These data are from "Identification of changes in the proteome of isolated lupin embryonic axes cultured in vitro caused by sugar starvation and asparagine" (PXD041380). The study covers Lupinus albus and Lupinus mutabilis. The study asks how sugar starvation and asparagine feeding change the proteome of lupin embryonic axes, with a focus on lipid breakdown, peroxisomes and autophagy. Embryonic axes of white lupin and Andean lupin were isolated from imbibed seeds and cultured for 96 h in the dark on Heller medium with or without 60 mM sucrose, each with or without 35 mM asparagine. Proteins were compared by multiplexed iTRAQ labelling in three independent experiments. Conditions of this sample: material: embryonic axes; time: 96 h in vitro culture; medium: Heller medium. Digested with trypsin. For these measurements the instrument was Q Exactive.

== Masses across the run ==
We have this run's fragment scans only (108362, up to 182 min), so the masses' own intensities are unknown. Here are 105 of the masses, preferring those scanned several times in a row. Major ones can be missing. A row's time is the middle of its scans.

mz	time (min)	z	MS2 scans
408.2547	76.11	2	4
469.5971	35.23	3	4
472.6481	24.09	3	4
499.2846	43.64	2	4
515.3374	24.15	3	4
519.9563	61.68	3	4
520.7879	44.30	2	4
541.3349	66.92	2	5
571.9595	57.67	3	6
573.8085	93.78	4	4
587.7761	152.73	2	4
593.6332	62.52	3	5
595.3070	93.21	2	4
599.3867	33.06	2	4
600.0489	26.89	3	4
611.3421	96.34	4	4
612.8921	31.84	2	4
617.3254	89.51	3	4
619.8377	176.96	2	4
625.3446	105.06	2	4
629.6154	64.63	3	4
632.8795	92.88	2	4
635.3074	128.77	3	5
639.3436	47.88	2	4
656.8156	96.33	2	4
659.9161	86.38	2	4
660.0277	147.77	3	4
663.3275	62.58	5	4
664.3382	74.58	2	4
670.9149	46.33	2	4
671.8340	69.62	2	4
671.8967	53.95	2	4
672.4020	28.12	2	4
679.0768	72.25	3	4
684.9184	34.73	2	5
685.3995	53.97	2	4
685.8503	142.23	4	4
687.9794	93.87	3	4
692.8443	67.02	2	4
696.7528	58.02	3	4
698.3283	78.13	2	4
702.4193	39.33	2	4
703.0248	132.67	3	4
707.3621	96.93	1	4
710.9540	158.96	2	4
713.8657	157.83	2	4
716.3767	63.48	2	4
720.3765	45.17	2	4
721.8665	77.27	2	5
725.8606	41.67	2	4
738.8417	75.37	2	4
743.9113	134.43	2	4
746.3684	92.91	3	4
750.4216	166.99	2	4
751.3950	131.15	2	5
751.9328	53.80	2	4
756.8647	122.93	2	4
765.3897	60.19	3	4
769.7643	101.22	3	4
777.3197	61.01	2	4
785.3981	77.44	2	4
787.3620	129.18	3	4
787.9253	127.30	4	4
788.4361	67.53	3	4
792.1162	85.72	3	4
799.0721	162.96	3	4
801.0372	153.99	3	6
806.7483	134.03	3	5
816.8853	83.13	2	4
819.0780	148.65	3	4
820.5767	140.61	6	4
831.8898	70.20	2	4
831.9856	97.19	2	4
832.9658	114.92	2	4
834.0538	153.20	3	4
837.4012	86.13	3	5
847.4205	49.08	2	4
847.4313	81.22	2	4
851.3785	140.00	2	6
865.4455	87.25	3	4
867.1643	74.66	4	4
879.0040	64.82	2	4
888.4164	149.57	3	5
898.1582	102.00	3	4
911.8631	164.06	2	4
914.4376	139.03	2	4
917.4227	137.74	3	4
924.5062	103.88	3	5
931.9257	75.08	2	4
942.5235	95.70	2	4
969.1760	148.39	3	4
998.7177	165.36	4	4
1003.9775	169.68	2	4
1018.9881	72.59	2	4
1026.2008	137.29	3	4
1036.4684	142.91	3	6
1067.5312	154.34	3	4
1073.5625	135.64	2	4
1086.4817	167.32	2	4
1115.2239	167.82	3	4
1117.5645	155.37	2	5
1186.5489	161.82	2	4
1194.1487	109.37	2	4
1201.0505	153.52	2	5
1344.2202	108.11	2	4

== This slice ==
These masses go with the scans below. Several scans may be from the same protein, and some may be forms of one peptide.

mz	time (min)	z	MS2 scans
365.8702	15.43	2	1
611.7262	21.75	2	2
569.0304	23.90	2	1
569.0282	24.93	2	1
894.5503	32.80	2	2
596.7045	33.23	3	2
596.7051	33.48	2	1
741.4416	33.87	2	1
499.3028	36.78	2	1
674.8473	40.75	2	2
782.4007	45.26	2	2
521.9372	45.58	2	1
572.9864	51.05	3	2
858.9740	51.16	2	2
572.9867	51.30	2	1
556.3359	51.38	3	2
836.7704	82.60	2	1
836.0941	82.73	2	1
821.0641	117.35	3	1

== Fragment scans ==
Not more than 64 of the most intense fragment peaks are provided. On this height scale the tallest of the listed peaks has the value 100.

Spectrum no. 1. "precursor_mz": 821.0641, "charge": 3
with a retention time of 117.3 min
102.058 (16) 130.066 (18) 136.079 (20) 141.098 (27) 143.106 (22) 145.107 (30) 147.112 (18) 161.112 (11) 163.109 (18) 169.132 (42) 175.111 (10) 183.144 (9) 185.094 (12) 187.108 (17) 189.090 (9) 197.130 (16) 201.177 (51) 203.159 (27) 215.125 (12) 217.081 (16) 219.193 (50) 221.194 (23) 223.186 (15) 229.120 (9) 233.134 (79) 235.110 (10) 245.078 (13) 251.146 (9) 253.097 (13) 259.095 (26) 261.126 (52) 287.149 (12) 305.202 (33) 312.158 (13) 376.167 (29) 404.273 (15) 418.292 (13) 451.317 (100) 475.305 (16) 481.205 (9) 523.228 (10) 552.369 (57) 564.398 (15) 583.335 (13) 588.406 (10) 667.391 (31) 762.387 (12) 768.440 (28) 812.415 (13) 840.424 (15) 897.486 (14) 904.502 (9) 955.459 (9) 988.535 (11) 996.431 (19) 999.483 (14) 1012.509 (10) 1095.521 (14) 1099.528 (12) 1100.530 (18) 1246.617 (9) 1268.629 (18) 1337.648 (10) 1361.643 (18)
Match: M[Oxidation]LDFLVDHIDFSDETDTK[iTRAQ8plex]
P(correct): 99%
Protein: Putative small heat shock protein HSP20 (Lalb_Chr08g0244891, A0A6A4Q7E9, Lupinus albus)
Identified fragments: 197.130 b2-CH4SO+; 233.134 a2+; 261.126 b2+; 312.158 b3-CH4SO+; 451.317 y1+; 481.205 int(DHID); 523.228 b4+; 552.369 y2+; 667.391 y3+; 768.440 y4+; 897.486 y5+; 1012.509 y6+; 1099.528 y7+; 1100.530 b9+; 1246.617 y8+; 1361.643 y9+

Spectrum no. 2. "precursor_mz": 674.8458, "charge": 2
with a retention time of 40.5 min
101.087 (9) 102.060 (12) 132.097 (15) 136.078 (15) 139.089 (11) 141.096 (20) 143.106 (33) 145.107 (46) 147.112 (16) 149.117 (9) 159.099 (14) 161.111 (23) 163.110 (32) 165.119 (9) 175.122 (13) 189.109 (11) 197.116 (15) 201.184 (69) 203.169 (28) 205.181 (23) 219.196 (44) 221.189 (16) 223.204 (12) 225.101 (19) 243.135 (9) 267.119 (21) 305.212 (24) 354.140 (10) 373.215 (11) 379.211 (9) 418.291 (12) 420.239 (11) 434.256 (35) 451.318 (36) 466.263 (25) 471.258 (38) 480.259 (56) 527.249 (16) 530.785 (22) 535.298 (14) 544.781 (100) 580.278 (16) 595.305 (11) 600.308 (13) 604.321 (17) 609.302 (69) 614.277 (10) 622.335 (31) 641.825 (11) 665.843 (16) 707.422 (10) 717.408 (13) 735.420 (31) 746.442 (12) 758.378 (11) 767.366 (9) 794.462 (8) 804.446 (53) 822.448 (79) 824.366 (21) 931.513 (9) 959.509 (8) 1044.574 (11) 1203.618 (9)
Match: [iTRAQ8plex]-ETSISHEEL
P(correct): 99%
Protein: ubiquitinyl hydrolase 1 (Lalb_Chr15g0090151, A0A6A4PAV2, Lupinus albus)
Identified fragments: 243.135 y2-H2O+; 305.212 tag ion; 354.140 int(SHE); 434.256 b1+; 471.258 b6-H2O++; 480.259 b6++; 527.249 y4+; 535.298 b2+; 544.781 b7++; 604.321 b3-H2O+; 609.302 b8++; 614.277 y5+; 622.335 b3+; 665.843 p-H2O++; 707.422 a4+; 717.408 b4-H2O+; 735.420 b4+; 794.462 a5+; 804.446 b5-H2O+; 822.448 b5+; 931.513 a6+; 959.509 b6+

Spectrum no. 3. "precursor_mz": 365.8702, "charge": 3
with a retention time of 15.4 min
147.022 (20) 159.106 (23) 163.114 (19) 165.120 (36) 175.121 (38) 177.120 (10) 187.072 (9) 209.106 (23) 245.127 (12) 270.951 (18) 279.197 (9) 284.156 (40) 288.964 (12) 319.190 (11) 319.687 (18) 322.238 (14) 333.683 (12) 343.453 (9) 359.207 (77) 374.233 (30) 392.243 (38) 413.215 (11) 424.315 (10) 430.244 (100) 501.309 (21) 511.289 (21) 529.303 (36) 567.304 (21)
Match: [iTRAQ8plex]-SHHAPSR
P(correct): 98%
Protein: Putative small heat shock protein HSP20 (Lalb_Chr08g0244891, A0A6A4Q7E9, Lupinus albus)
Identified fragments: 175.121 y1+; 209.106 int(HA); 245.127 y2-NH3+; 284.156 y5++; 333.683 b3++; 359.207 y3+; 392.243 b1+; 413.215 y4-NH3+; 430.244 y4+; 501.309 a2+; 511.289 b2-H2O+; 529.303 b2+; 567.304 y5+

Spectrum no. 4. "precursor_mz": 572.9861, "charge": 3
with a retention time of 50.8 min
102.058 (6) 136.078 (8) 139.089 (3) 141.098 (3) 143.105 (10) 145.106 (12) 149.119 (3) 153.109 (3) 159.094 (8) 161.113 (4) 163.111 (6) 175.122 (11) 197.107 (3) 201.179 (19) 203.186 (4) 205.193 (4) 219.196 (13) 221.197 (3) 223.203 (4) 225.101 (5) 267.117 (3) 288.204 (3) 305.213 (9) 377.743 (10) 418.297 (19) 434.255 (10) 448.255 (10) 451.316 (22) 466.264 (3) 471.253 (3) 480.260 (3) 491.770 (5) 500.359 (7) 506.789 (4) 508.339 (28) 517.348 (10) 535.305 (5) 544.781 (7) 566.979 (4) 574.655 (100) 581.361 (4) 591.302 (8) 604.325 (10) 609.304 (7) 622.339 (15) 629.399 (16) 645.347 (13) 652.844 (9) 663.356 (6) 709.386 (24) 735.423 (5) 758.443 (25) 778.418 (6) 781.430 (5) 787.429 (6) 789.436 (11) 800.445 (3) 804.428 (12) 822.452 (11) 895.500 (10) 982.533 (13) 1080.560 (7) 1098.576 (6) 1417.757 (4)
Compared with scan 2, the neutral mass is about 368.26 Da heavier. Recurring here: that scan's b1+, b2+, b3+, b4+, b5+, b6++, b7++ and b8++. Shifted by that mass: scan 2's y4+ to 895.500 (y7+ here), y5+ to 982.533 (y8+ here).
Match: [iTRAQ8plex]-ETSISHEELVLR
P(correct): 99%
Protein: ubiquitinyl hydrolase 1 (Lalb_Chr15g0090151, A0A6A4PAV2, Lupinus albus)
Identified fragments: 175.122 y1+; 288.204 y2+; 305.213 tag ion; 434.255 b1+; 448.255 y7++; 471.253 b6-H2O++; 480.260 b6++; 491.770 y8++; 500.359 y4+; 535.305 b2+; 544.781 b7++; 566.979 p-H2O+++; 604.325 b3-H2O+; 609.304 b8++; 622.339 b3+; 629.399 y5+; 735.423 b4+; 758.443 y6+; 822.452 b5+; 895.500 y7+; 982.533 y8+

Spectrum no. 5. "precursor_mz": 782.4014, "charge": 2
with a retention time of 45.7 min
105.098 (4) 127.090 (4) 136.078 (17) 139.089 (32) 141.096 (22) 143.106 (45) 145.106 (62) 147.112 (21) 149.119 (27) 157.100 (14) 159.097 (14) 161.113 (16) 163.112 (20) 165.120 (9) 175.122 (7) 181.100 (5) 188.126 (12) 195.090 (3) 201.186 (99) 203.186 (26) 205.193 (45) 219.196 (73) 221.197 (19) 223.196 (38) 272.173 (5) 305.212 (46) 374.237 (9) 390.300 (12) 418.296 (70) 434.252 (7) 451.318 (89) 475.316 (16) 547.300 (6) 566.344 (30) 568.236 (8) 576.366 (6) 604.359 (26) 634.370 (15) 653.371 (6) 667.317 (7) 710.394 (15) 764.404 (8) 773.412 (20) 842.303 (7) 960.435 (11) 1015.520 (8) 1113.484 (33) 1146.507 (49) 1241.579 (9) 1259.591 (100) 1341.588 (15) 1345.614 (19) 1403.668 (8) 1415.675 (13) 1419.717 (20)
Match: [iTRAQ8plex]-IGETC[Methylthio]GSDK[iTRAQ8plex]
P(correct): 99%
Protein: Uncharacterized protein (LLUT_LOCUS12609, A0AAV1WR80, Lupinus luteus)
Identified fragments: 305.212 tag ion; 390.300 a1+; 418.296 b1+; 451.318 y1+; 475.316 b2+; 566.344 y2+; 576.366 a3+; 604.359 b3+; 653.371 y3+; 710.394 y4+; 960.435 y6+; 1113.484 b8+; 1146.507 y8+

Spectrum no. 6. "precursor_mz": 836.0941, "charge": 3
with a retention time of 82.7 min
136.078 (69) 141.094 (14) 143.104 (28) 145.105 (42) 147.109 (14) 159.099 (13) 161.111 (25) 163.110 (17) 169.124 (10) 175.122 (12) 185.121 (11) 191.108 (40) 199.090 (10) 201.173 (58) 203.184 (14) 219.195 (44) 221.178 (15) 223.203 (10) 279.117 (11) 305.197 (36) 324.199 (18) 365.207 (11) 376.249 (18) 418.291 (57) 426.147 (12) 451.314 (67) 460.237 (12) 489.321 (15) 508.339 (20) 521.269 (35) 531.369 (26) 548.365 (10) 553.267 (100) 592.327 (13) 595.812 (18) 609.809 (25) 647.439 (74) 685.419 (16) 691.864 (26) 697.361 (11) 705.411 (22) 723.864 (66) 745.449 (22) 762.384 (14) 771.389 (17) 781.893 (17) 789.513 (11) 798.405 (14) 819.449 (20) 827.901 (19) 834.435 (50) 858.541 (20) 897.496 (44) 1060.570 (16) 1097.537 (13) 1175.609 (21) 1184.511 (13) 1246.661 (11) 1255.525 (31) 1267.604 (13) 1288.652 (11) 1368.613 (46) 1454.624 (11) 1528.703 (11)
Match: [iTRAQ8plex]-AM[Oxidation]ASTHADILDYPDAYK[iTRAQ8plex]
P(correct): 99%
Protein: Putative small heat shock protein HSP20 (Lalb_Chr08g0244891, A0A6A4Q7E9, Lupinus albus)
Identified fragments: 136.078 immonium Y; 376.249 b1+; 451.314 y1+; 460.237 b6++; 553.267 b8++; 609.809 b9++; 685.419 y3+; 723.864 b11++; 897.496 y5+; 1060.570 y6+; 1175.609 y7+; 1288.652 y8+

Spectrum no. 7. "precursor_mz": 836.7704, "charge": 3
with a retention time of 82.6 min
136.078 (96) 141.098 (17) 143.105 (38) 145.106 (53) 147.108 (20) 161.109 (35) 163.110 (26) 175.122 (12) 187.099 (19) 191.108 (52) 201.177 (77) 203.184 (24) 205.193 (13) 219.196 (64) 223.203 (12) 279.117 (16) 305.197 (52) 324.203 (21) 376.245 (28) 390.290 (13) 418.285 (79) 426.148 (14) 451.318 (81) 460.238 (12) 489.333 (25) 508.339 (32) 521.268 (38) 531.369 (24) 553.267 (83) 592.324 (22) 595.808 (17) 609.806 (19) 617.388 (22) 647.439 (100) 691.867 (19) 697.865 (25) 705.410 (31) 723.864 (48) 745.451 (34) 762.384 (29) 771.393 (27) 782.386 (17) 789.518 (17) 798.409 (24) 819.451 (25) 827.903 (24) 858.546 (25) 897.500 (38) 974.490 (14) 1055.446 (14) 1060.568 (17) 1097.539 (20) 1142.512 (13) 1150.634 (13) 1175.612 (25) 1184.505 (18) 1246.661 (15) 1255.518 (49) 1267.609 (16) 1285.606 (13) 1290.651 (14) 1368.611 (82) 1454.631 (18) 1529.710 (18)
Match: [iTRAQ8plex]-AM[Oxidation]ASTHADILDYPDAYK[iTRAQ8plex] picked at isotope +2
P(correct): 99%
Protein: Putative small heat shock protein HSP20 (Lalb_Chr08g0244891, A0A6A4Q7E9, Lupinus albus)
Identified fragments: 136.078 immonium Y; 376.245 b1+; 451.318 y1+; 460.238 b6++; 553.267 b8++; 609.806 b9++; 723.864 b11++; 897.500 y5+; 1060.568 y6+; 1175.612 y7+

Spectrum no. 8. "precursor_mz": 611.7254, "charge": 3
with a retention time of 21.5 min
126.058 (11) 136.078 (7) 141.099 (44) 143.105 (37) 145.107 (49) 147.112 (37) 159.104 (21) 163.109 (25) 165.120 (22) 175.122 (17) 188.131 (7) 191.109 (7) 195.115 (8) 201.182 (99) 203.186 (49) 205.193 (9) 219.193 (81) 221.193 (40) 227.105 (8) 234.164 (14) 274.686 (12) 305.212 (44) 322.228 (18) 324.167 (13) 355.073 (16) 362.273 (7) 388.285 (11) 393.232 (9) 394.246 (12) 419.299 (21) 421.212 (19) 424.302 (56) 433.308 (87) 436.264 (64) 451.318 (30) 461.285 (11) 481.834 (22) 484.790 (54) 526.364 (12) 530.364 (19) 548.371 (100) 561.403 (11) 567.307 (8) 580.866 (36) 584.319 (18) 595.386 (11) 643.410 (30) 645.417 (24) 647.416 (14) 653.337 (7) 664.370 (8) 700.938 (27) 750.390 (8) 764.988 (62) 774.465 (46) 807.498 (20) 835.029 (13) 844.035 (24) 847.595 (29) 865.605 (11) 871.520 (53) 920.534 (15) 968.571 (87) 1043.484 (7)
Match: [iTRAQ8plex]-KK[iTRAQ8plex]PPPEPK[iTRAQ8plex]
P(correct): 70%
Protein: Putative small heat shock protein HSP20 (Lalb_Chr08g0244891, A0A6A4Q7E9, Lupinus albus), if the peptide is right
Identified fragments: 227.105 int(PE); 274.686 y2++; 305.212 tag ion; 424.302 b2-H2O++; 433.308 b1+; 436.264 y5++; 451.318 y1+; 481.834 b3++; 484.790 y6++; 530.364 b4++; 548.371 y2+; 643.410 b6++; 700.938 y7++; 774.465 y4+; 847.595 b2-H2O+; 865.605 b2+; 871.520 y5+; 968.571 y6+

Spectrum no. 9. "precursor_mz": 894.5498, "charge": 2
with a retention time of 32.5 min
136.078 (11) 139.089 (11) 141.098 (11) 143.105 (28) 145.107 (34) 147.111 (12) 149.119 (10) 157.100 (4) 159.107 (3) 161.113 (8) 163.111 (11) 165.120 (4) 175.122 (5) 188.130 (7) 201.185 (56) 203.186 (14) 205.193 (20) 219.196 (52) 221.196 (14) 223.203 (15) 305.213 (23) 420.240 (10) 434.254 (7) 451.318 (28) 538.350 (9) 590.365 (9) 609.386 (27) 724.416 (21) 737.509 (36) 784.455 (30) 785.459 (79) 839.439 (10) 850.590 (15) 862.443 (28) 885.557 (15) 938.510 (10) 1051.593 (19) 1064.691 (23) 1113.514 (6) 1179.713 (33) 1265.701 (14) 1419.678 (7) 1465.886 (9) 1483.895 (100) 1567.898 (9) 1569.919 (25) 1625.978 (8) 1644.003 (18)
Match: [iTRAQ8plex]-K[iTRAQ8plex]LVDDASK[iTRAQ8plex]
P(correct): 99%
Protein: Putative Heat shock protein 70 family (Lalb_Chr15g0090771, A0A6A4PD13, Lupinus albus)
Identified fragments: 305.213 tag ion; 451.318 y1+; 538.350 y2+; 590.365 b5++; 609.386 y3+; 724.416 y4+; 737.509 b1+; 839.439 y5+; 850.590 b2+; 885.557 p-H2O++; 938.510 y6+; 1051.593 y7+; 1064.691 b4+; 1179.713 b5+

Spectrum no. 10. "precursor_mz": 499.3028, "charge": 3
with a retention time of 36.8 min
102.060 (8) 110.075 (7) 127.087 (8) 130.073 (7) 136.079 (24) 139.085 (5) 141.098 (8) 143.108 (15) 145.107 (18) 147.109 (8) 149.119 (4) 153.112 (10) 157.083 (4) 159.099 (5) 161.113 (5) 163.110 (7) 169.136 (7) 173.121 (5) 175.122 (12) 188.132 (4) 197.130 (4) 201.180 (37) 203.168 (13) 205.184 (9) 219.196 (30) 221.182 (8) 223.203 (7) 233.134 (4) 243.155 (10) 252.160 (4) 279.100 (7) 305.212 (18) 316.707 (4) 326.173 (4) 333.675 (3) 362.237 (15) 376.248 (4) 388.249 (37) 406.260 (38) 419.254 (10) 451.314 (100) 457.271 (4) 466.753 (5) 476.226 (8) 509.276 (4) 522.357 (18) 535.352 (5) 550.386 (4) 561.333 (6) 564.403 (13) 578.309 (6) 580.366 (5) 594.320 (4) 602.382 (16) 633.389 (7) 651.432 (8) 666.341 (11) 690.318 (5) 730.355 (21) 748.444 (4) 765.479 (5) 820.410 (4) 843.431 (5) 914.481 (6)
Match: [iTRAQ8plex]-TPVENSLK[iTRAQ8plex]
P(correct): 99%
Protein: Putative Heat shock protein 70 family (Lalb_Chr15g0090771, A0A6A4PD13, Lupinus albus)
Identified fragments: 305.212 tag ion; 326.173 int(PVE); 406.260 b1+; 451.314 y1+; 564.403 y2+; 602.382 b3+; 651.432 y3+; 748.444 y4-NH3+; 765.479 y4+; 914.481 b6-H2O+

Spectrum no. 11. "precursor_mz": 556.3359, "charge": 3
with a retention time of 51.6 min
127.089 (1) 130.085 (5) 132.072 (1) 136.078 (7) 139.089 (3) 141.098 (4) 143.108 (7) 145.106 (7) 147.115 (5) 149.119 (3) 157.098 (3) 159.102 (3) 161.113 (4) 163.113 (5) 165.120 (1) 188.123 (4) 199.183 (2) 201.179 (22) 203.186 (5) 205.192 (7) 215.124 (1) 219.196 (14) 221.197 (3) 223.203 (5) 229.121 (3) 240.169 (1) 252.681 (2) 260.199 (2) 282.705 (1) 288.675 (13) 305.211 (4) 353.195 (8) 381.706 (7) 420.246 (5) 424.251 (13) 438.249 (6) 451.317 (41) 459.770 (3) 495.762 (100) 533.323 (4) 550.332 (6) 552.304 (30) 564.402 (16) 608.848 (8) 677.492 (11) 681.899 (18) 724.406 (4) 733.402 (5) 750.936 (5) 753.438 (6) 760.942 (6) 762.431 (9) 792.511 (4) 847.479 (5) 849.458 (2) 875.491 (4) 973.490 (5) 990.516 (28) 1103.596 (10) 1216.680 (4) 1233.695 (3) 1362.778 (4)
Match: [iTRAQ8plex]-RDEGIDLLK[iTRAQ8plex]
P(correct): 99%
Protein: Putative Heat shock protein 70 family (Lalb_Chr15g0090771, A0A6A4PD13, Lupinus albus)
Identified fragments: 282.705 y2++; 288.675 b2++; 305.211 tag ion; 353.195 b3++; 381.706 b4++; 438.249 b5++; 451.317 y1+; 495.762 b6++; 550.332 p-H2O+++; 552.304 b7++; 564.402 y2+; 608.848 b8++; 677.492 y3+; 792.511 y4+; 875.491 b5+; 973.490 b6-NH3+; 990.516 b6+; 1103.596 b7+; 1216.680 b8+

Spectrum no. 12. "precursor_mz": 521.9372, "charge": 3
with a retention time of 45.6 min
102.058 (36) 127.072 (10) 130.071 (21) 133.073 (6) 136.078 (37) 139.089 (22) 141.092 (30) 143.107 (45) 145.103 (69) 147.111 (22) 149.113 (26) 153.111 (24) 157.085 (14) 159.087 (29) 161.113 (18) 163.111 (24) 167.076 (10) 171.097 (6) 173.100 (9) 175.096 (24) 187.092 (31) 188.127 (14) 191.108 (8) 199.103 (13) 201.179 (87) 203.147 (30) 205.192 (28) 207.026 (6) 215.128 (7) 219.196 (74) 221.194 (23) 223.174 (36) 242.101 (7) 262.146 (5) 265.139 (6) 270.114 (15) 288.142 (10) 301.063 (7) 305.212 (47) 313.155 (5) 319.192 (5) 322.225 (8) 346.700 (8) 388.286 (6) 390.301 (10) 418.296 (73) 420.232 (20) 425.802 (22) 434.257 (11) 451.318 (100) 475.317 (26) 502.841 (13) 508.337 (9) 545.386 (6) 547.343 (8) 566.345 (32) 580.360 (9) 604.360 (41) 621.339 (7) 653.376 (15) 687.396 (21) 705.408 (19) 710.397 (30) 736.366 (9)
Same neutral mass as scan 5, in a different charge state and at about the same time. Shared peaks include scan 5's b1+, b2+, b3+, y1+, y2+, y3+ and y4+.
Match: [iTRAQ8plex]-IGETC[Methylthio]GSDK[iTRAQ8plex]
P(correct): 99%
Protein: Uncharacterized protein (LLUT_LOCUS12609, A0AAV1WR80, Lupinus luteus)
Identified fragments: 305.212 tag ion; 346.700 y4-H2O++; 390.301 a1+; 418.296 b1+; 451.318 y1+; 475.317 b2+; 566.345 y2+; 604.360 b3+; 653.376 y3+; 687.396 b4-H2O+; 705.408 b4+; 710.397 y4+

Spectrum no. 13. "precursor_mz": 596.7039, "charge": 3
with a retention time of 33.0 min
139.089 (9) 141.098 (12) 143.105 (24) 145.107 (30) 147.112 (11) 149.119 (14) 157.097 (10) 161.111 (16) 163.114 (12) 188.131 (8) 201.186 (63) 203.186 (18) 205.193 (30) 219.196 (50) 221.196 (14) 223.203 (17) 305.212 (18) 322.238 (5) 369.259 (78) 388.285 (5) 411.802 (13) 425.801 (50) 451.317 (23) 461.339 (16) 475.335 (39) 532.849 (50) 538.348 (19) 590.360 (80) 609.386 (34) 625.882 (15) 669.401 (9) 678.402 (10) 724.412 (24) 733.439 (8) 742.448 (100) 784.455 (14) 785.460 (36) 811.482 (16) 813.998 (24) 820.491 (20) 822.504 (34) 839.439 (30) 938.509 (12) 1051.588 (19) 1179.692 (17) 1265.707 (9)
Same neutral mass as scan 9, at another charge and at about the same time. Recurring here: scan 9's b5++, y1+, y2+, y3+, y4+, y5+, y6+ and y7+.
Match: [iTRAQ8plex]-K[iTRAQ8plex]LVDDASK[iTRAQ8plex]
P(correct): 99%
Protein: Putative Heat shock protein 70 family (Lalb_Chr15g0090771, A0A6A4PD13, Lupinus albus)
Identified fragments: 305.212 tag ion; 369.259 b1++; 425.801 b2++; 451.317 y1+; 475.335 b3++; 532.849 b4++; 538.348 y2+; 590.360 b5++; 609.386 y3+; 625.882 b6++; 669.401 b7++; 724.412 y4+; 839.439 y5+; 938.509 y6+; 1051.588 y7+

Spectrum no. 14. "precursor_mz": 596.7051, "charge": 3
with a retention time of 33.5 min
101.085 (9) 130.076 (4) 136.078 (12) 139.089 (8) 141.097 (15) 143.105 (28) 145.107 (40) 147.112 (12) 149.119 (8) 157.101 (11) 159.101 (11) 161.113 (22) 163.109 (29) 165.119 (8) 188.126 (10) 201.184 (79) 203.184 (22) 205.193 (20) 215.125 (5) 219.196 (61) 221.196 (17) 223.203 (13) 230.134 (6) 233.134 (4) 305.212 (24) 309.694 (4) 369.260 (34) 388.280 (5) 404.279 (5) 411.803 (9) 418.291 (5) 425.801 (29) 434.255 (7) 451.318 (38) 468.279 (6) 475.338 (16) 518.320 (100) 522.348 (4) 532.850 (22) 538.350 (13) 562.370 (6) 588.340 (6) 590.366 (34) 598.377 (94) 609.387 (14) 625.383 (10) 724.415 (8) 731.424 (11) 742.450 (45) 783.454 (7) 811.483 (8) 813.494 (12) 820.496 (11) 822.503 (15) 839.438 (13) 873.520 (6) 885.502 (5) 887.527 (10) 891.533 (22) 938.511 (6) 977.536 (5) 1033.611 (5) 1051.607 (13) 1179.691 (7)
The same precursor as scan 13. Recurring here: scan 13's b4++, b5++, y1+, y2+, y3+, y4+, y5+ and y6+.
Match: [iTRAQ8plex]-K[iTRAQ8plex]LVDDASK[iTRAQ8plex]
P(correct): 99%
Protein: Putative Heat shock protein 70 family (Lalb_Chr15g0090771, A0A6A4PD13, Lupinus albus)
Identified fragments: 305.212 tag ion; 369.260 b1++; 425.801 b2++; 451.318 y1+; 475.338 b3++; 532.850 b4++; 538.350 y2+; 590.366 b5++; 609.387 y3+; 724.415 y4+; 839.438 y5+; 938.511 y6+

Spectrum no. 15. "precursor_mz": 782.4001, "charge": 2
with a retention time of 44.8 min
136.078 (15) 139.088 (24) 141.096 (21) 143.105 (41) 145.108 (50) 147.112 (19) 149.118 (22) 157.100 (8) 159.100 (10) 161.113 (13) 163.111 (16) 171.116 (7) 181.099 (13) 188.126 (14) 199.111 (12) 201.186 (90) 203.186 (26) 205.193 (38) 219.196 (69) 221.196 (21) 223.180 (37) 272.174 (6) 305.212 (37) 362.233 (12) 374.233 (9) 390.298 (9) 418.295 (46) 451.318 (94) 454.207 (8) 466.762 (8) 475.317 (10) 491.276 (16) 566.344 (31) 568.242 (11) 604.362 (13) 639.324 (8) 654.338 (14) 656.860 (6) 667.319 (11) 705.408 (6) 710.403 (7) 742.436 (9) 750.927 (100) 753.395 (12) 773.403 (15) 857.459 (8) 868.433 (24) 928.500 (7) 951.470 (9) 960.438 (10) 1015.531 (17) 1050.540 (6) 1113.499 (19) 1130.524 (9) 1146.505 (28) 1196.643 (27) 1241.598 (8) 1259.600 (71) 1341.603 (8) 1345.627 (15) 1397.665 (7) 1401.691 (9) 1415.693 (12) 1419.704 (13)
Same precursor as scan 5. Shared peaks include that scan's b1+, b2+, b3+, y1+, y2+, y4+, y6+ and y8+.
Match: [iTRAQ8plex]-IGETC[Methylthio]GSDK[iTRAQ8plex]
P(correct): 99%
Protein: Uncharacterized protein (LLUT_LOCUS12609, A0AAV1WR80, Lupinus luteus)
Identified fragments: 305.212 tag ion; 390.298 a1+; 418.295 b1+; 451.318 y1+; 475.317 b2+; 566.344 y2+; 604.362 b3+; 705.408 b4+; 710.403 y4+; 773.403 p-H2O++; 960.438 y6+; 1146.505 y8+

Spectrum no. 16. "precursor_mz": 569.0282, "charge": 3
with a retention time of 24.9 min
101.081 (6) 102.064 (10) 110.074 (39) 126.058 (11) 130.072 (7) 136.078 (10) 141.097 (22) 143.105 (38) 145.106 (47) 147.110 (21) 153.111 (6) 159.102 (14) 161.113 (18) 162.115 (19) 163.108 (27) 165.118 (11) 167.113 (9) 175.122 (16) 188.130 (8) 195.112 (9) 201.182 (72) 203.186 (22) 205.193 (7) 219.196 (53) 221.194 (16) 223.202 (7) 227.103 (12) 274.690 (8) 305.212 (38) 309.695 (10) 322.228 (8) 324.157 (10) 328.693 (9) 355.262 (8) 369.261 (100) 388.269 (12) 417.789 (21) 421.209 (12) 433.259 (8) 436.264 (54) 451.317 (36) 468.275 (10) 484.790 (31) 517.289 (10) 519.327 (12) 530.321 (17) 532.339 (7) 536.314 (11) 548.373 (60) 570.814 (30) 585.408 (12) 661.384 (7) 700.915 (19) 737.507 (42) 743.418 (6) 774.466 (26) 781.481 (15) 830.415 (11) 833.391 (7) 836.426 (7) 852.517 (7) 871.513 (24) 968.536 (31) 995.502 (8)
Match: [iTRAQ8plex]-K[iTRAQ8plex]PPPEPK[iTRAQ8plex]
P(correct): 98%
Protein: Putative small heat shock protein HSP20 (Lalb_Chr08g0244891, A0A6A4Q7E9, Lupinus albus)
Identified fragments: 274.690 y2++; 305.212 tag ion; 324.157 int(PPE); 369.261 b1++; 417.789 b2++; 421.209 int(PPPE); 436.264 y5++; 451.317 y1+; 484.790 y6++; 548.373 y2+; 737.507 b1+; 774.466 y4+; 871.513 y5+

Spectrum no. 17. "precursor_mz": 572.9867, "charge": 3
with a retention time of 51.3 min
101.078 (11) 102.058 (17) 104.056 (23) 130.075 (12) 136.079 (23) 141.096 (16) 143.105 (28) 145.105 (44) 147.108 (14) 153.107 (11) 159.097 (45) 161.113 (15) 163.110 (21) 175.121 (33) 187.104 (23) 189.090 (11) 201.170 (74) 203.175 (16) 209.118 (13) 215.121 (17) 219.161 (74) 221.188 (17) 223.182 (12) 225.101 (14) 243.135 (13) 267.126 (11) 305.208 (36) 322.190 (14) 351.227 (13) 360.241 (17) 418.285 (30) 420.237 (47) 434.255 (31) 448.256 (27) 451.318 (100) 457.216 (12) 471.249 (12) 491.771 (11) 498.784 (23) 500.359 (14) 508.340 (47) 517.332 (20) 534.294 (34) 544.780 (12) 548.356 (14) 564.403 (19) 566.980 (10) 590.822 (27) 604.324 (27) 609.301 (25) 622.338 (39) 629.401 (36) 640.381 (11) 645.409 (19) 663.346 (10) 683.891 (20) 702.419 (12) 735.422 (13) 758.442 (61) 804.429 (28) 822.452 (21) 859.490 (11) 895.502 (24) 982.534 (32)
Same precursor as scan 4. Recurring here: scan 4's y1+, y4+, y5+, y6+, y7+, y7++, y8+ and y8++.
Match: [iTRAQ8plex]-ETSISHEELVLR
P(correct): 99%
Protein: ubiquitinyl hydrolase 1 (Lalb_Chr15g0090151, A0A6A4PAV2, Lupinus albus)
Identified fragments: 175.121 y1+; 434.255 b1+; 448.256 y7++; 471.249 b6-H2O++; 491.771 y8++; 500.359 y4+; 544.780 b7++; 566.980 p-H2O+++; 604.324 b3-H2O+; 609.301 b8++; 622.338 b3+; 629.401 y5+; 735.422 b4+; 758.442 y6+; 822.452 b5+; 895.502 y7+; 982.534 y8+

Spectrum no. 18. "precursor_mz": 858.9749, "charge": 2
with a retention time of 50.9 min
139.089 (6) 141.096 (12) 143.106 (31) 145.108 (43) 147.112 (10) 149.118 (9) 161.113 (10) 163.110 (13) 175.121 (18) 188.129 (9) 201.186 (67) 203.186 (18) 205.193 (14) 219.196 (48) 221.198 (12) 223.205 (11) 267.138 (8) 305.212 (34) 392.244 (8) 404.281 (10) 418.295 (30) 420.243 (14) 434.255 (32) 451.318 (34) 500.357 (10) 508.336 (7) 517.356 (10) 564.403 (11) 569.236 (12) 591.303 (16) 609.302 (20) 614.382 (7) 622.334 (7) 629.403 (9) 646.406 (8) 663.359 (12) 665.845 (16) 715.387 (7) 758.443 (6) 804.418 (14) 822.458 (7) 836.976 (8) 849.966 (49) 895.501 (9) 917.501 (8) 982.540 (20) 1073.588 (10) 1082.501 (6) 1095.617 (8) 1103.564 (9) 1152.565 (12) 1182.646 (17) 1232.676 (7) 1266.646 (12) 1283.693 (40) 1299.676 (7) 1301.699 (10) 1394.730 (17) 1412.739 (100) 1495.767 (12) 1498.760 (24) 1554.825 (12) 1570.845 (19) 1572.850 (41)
The same neutral mass as scan 4, in a different charge state and at about the same time. Recurring here: scan 4's b5+, b8++, y1+, y4+, y5+, y6+, y7+ and y8+.
Match: [iTRAQ8plex]-ETSISHEELVLR
P(correct): 99%
Protein: ubiquitinyl hydrolase 1 (Lalb_Chr15g0090151, A0A6A4PAV2, Lupinus albus)
Identified fragments: 175.121 y1+; 305.212 tag ion; 434.255 b1+; 500.357 y4+; 609.302 b8++; 622.334 b3+; 629.403 y5+; 665.845 b9++; 715.387 b10++; 758.443 y6+; 822.458 b5+; 849.966 p-H2O++; 895.501 y7+; 982.540 y8+; 1095.617 y9+; 1182.646 y10+; 1266.646 y11-NH3+; 1283.693 y11+

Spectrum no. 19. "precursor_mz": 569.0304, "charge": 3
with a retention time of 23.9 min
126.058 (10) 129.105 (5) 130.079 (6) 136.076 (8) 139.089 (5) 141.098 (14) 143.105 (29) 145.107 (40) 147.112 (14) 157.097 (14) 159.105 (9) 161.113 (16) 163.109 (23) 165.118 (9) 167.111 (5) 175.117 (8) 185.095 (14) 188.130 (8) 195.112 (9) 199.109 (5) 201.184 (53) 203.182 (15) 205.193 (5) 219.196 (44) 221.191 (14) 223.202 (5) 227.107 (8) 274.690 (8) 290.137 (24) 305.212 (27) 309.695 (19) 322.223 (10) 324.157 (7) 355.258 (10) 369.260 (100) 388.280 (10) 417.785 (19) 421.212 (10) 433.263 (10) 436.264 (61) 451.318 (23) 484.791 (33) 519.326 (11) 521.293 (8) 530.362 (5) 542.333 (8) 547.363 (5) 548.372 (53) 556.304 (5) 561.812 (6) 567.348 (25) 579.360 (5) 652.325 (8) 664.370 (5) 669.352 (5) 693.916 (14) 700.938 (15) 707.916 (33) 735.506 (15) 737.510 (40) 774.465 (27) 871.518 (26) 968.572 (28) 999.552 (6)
Same precursor as scan 16. The peaks in common include that scan's b2++, y1+, y2+, y2++, y4+, y5+, y5++ and y6++.
Match: [iTRAQ8plex]-K[iTRAQ8plex]PPPEPK[iTRAQ8plex]
P(correct): 99%
Protein: Putative small heat shock protein HSP20 (Lalb_Chr08g0244891, A0A6A4Q7E9, Lupinus albus)
Identified fragments: 274.690 y2++; 305.212 tag ion; 324.157 int(PPE); 369.260 b1++; 417.785 b2++; 436.264 y5++; 451.318 y1+; 484.791 y6++; 530.362 y2-H2O+; 548.372 y2+; 579.360 b5++; 737.510 b1+; 774.465 y4+; 871.518 y5+; 968.572 y6+

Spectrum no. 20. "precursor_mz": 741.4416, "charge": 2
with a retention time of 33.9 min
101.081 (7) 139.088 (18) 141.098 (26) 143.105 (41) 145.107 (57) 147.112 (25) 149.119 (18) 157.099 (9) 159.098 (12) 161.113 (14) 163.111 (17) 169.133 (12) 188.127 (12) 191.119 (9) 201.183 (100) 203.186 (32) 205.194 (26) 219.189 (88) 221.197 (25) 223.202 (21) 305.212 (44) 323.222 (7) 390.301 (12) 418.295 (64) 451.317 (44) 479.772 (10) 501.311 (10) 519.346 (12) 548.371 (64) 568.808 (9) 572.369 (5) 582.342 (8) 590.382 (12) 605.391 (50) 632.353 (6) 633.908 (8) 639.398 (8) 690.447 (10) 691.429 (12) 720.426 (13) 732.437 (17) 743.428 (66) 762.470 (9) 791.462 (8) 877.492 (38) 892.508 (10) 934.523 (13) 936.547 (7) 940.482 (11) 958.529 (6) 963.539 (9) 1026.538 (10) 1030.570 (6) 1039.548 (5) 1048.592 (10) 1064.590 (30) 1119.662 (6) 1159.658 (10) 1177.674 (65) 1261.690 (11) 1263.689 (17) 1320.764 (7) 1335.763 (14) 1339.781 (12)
Match: [iTRAQ8plex]-ITATADGPK[iTRAQ8plex]
P(correct): 99%
Protein: Putative Heat shock protein 70 family (Lalb_Chr15g0090771, A0A6A4PD13, Lupinus albus)
Identified fragments: 305.212 tag ion; 390.301 a1+; 418.295 b1+; 451.317 y1+; 519.346 b2+; 548.371 y2+; 572.369 b3-H2O+; 590.382 b3+; 605.391 y3+; 691.429 b4+; 720.426 y4+; 732.437 p-H2O++; 762.470 b5+; 791.462 y5+; 877.492 b6+; 892.508 y6+; 934.523 b7+; 963.539 y7+; 1064.590 y8+

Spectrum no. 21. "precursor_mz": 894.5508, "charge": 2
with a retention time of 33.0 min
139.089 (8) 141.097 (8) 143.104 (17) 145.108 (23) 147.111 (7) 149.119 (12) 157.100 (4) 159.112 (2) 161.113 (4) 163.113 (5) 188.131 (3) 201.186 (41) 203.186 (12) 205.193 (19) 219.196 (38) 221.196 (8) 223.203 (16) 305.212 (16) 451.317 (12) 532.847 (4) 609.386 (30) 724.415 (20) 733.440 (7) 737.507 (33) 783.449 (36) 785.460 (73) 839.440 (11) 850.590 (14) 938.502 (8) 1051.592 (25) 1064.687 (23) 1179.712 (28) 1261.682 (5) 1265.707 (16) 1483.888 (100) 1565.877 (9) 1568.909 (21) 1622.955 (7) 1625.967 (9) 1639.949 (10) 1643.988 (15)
The same precursor as scan 9. Shared peaks include that scan's b4+, b5+, y1+, y3+, y4+, y5+, y6+ and y7+.
Match: [iTRAQ8plex]-K[iTRAQ8plex]LVDDASK[iTRAQ8plex]
P(correct): 99%
Protein: Putative Heat shock protein 70 family (Lalb_Chr15g0090771, A0A6A4PD13, Lupinus albus)
Identified fragments: 305.212 tag ion; 451.317 y1+; 532.847 b4++; 609.386 y3+; 724.415 y4+; 737.507 b1+; 839.440 y5+; 850.590 b2+; 938.502 y6+; 1051.592 y7+; 1064.687 b4+; 1179.712 b5+

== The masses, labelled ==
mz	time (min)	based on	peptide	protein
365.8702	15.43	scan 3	[iTRAQ8plex]-SHHAPSR	Putative small heat shock protein HSP20 (A0A6A4Q7E9)
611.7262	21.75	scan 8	[iTRAQ8plex]-KK[iTRAQ8plex]PPPEPK[iTRAQ8plex] (uncertain)	Putative small heat shock protein HSP20 (A0A6A4Q7E9), if the peptide is right
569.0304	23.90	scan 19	[iTRAQ8plex]-K[iTRAQ8plex]PPPEPK[iTRAQ8plex]	Putative small heat shock protein HSP20 (A0A6A4Q7E9)
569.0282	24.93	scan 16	[iTRAQ8plex]-K[iTRAQ8plex]PPPEPK[iTRAQ8plex]	Putative small heat shock protein HSP20 (A0A6A4Q7E9)
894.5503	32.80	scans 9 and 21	[iTRAQ8plex]-K[iTRAQ8plex]LVDDASK[iTRAQ8plex]	Putative Heat shock protein 70 family (A0A6A4PD13)
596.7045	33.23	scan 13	[iTRAQ8plex]-K[iTRAQ8plex]LVDDASK[iTRAQ8plex]	Putative Heat shock protein 70 family (A0A6A4PD13)
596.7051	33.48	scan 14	[iTRAQ8plex]-K[iTRAQ8plex]LVDDASK[iTRAQ8plex]	Putative Heat shock protein 70 family (A0A6A4PD13)
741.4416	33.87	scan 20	[iTRAQ8plex]-ITATADGPK[iTRAQ8plex]	Putative Heat shock protein 70 family (A0A6A4PD13)
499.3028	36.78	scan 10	[iTRAQ8plex]-TPVENSLK[iTRAQ8plex]	Putative Heat shock protein 70 family (A0A6A4PD13)
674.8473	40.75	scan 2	[iTRAQ8plex]-ETSISHEEL	ubiquitinyl hydrolase 1 (A0A6A4PAV2)
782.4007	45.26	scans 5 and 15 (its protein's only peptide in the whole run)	[iTRAQ8plex]-IGETC[Methylthio]GSDK[iTRAQ8plex]	Uncharacterized protein (A0AAV1WR80) (rests on one peptide)
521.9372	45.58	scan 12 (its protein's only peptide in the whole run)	[iTRAQ8plex]-IGETC[Methylthio]GSDK[iTRAQ8plex]	Uncharacterized protein (A0AAV1WR80) (rests on one peptide)
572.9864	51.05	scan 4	[iTRAQ8plex]-ETSISHEELVLR	ubiquitinyl hydrolase 1 (A0A6A4PAV2)
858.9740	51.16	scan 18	[iTRAQ8plex]-ETSISHEELVLR	ubiquitinyl hydrolase 1 (A0A6A4PAV2)
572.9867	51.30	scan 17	[iTRAQ8plex]-ETSISHEELVLR	ubiquitinyl hydrolase 1 (A0A6A4PAV2)
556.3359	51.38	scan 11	[iTRAQ8plex]-RDEGIDLLK[iTRAQ8plex]	Putative Heat shock protein 70 family (A0A6A4PD13)
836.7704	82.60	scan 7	[iTRAQ8plex]-AM[Oxidation]ASTHADILDYPDAYK[iTRAQ8plex] picked at isotope +2	Putative small heat shock protein HSP20 (A0A6A4Q7E9)
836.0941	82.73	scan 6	[iTRAQ8plex]-AM[Oxidation]ASTHADILDYPDAYK[iTRAQ8plex]	Putative small heat shock protein HSP20 (A0A6A4Q7E9)
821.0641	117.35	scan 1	M[Oxidation]LDFLVDHIDFSDETDTK[iTRAQ8plex]	Putative small heat shock protein HSP20 (A0A6A4Q7E9)

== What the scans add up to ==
- Scans 1, 3, 6, 7, 16 and 19: 4 peptides of Putative small heat shock protein HSP20 (Lalb_Chr08g0244891, A0A6A4Q7E9, Lupinus albus). These scans cover residues 12-36, 44-60 and 143-149 of its 200 residues. Scan 8 may belong here too.
- Scans 2, 4, 17 and 18: 2 peptides of ubiquitinyl hydrolase 1 (Lalb_Chr15g0090151, A0A6A4PAV2, Lupinus albus). These scans cover residues 60-71 of its 201 residues.
- Scans 9, 10, 11, 13, 14, 20 and 21: 4 peptides of Putative Heat shock protein 70 family (Lalb_Chr15g0090771, A0A6A4PD13, Lupinus albus). These scans cover residues 167-174, 286-294, 326-334 and 358-365 of its 685 residues.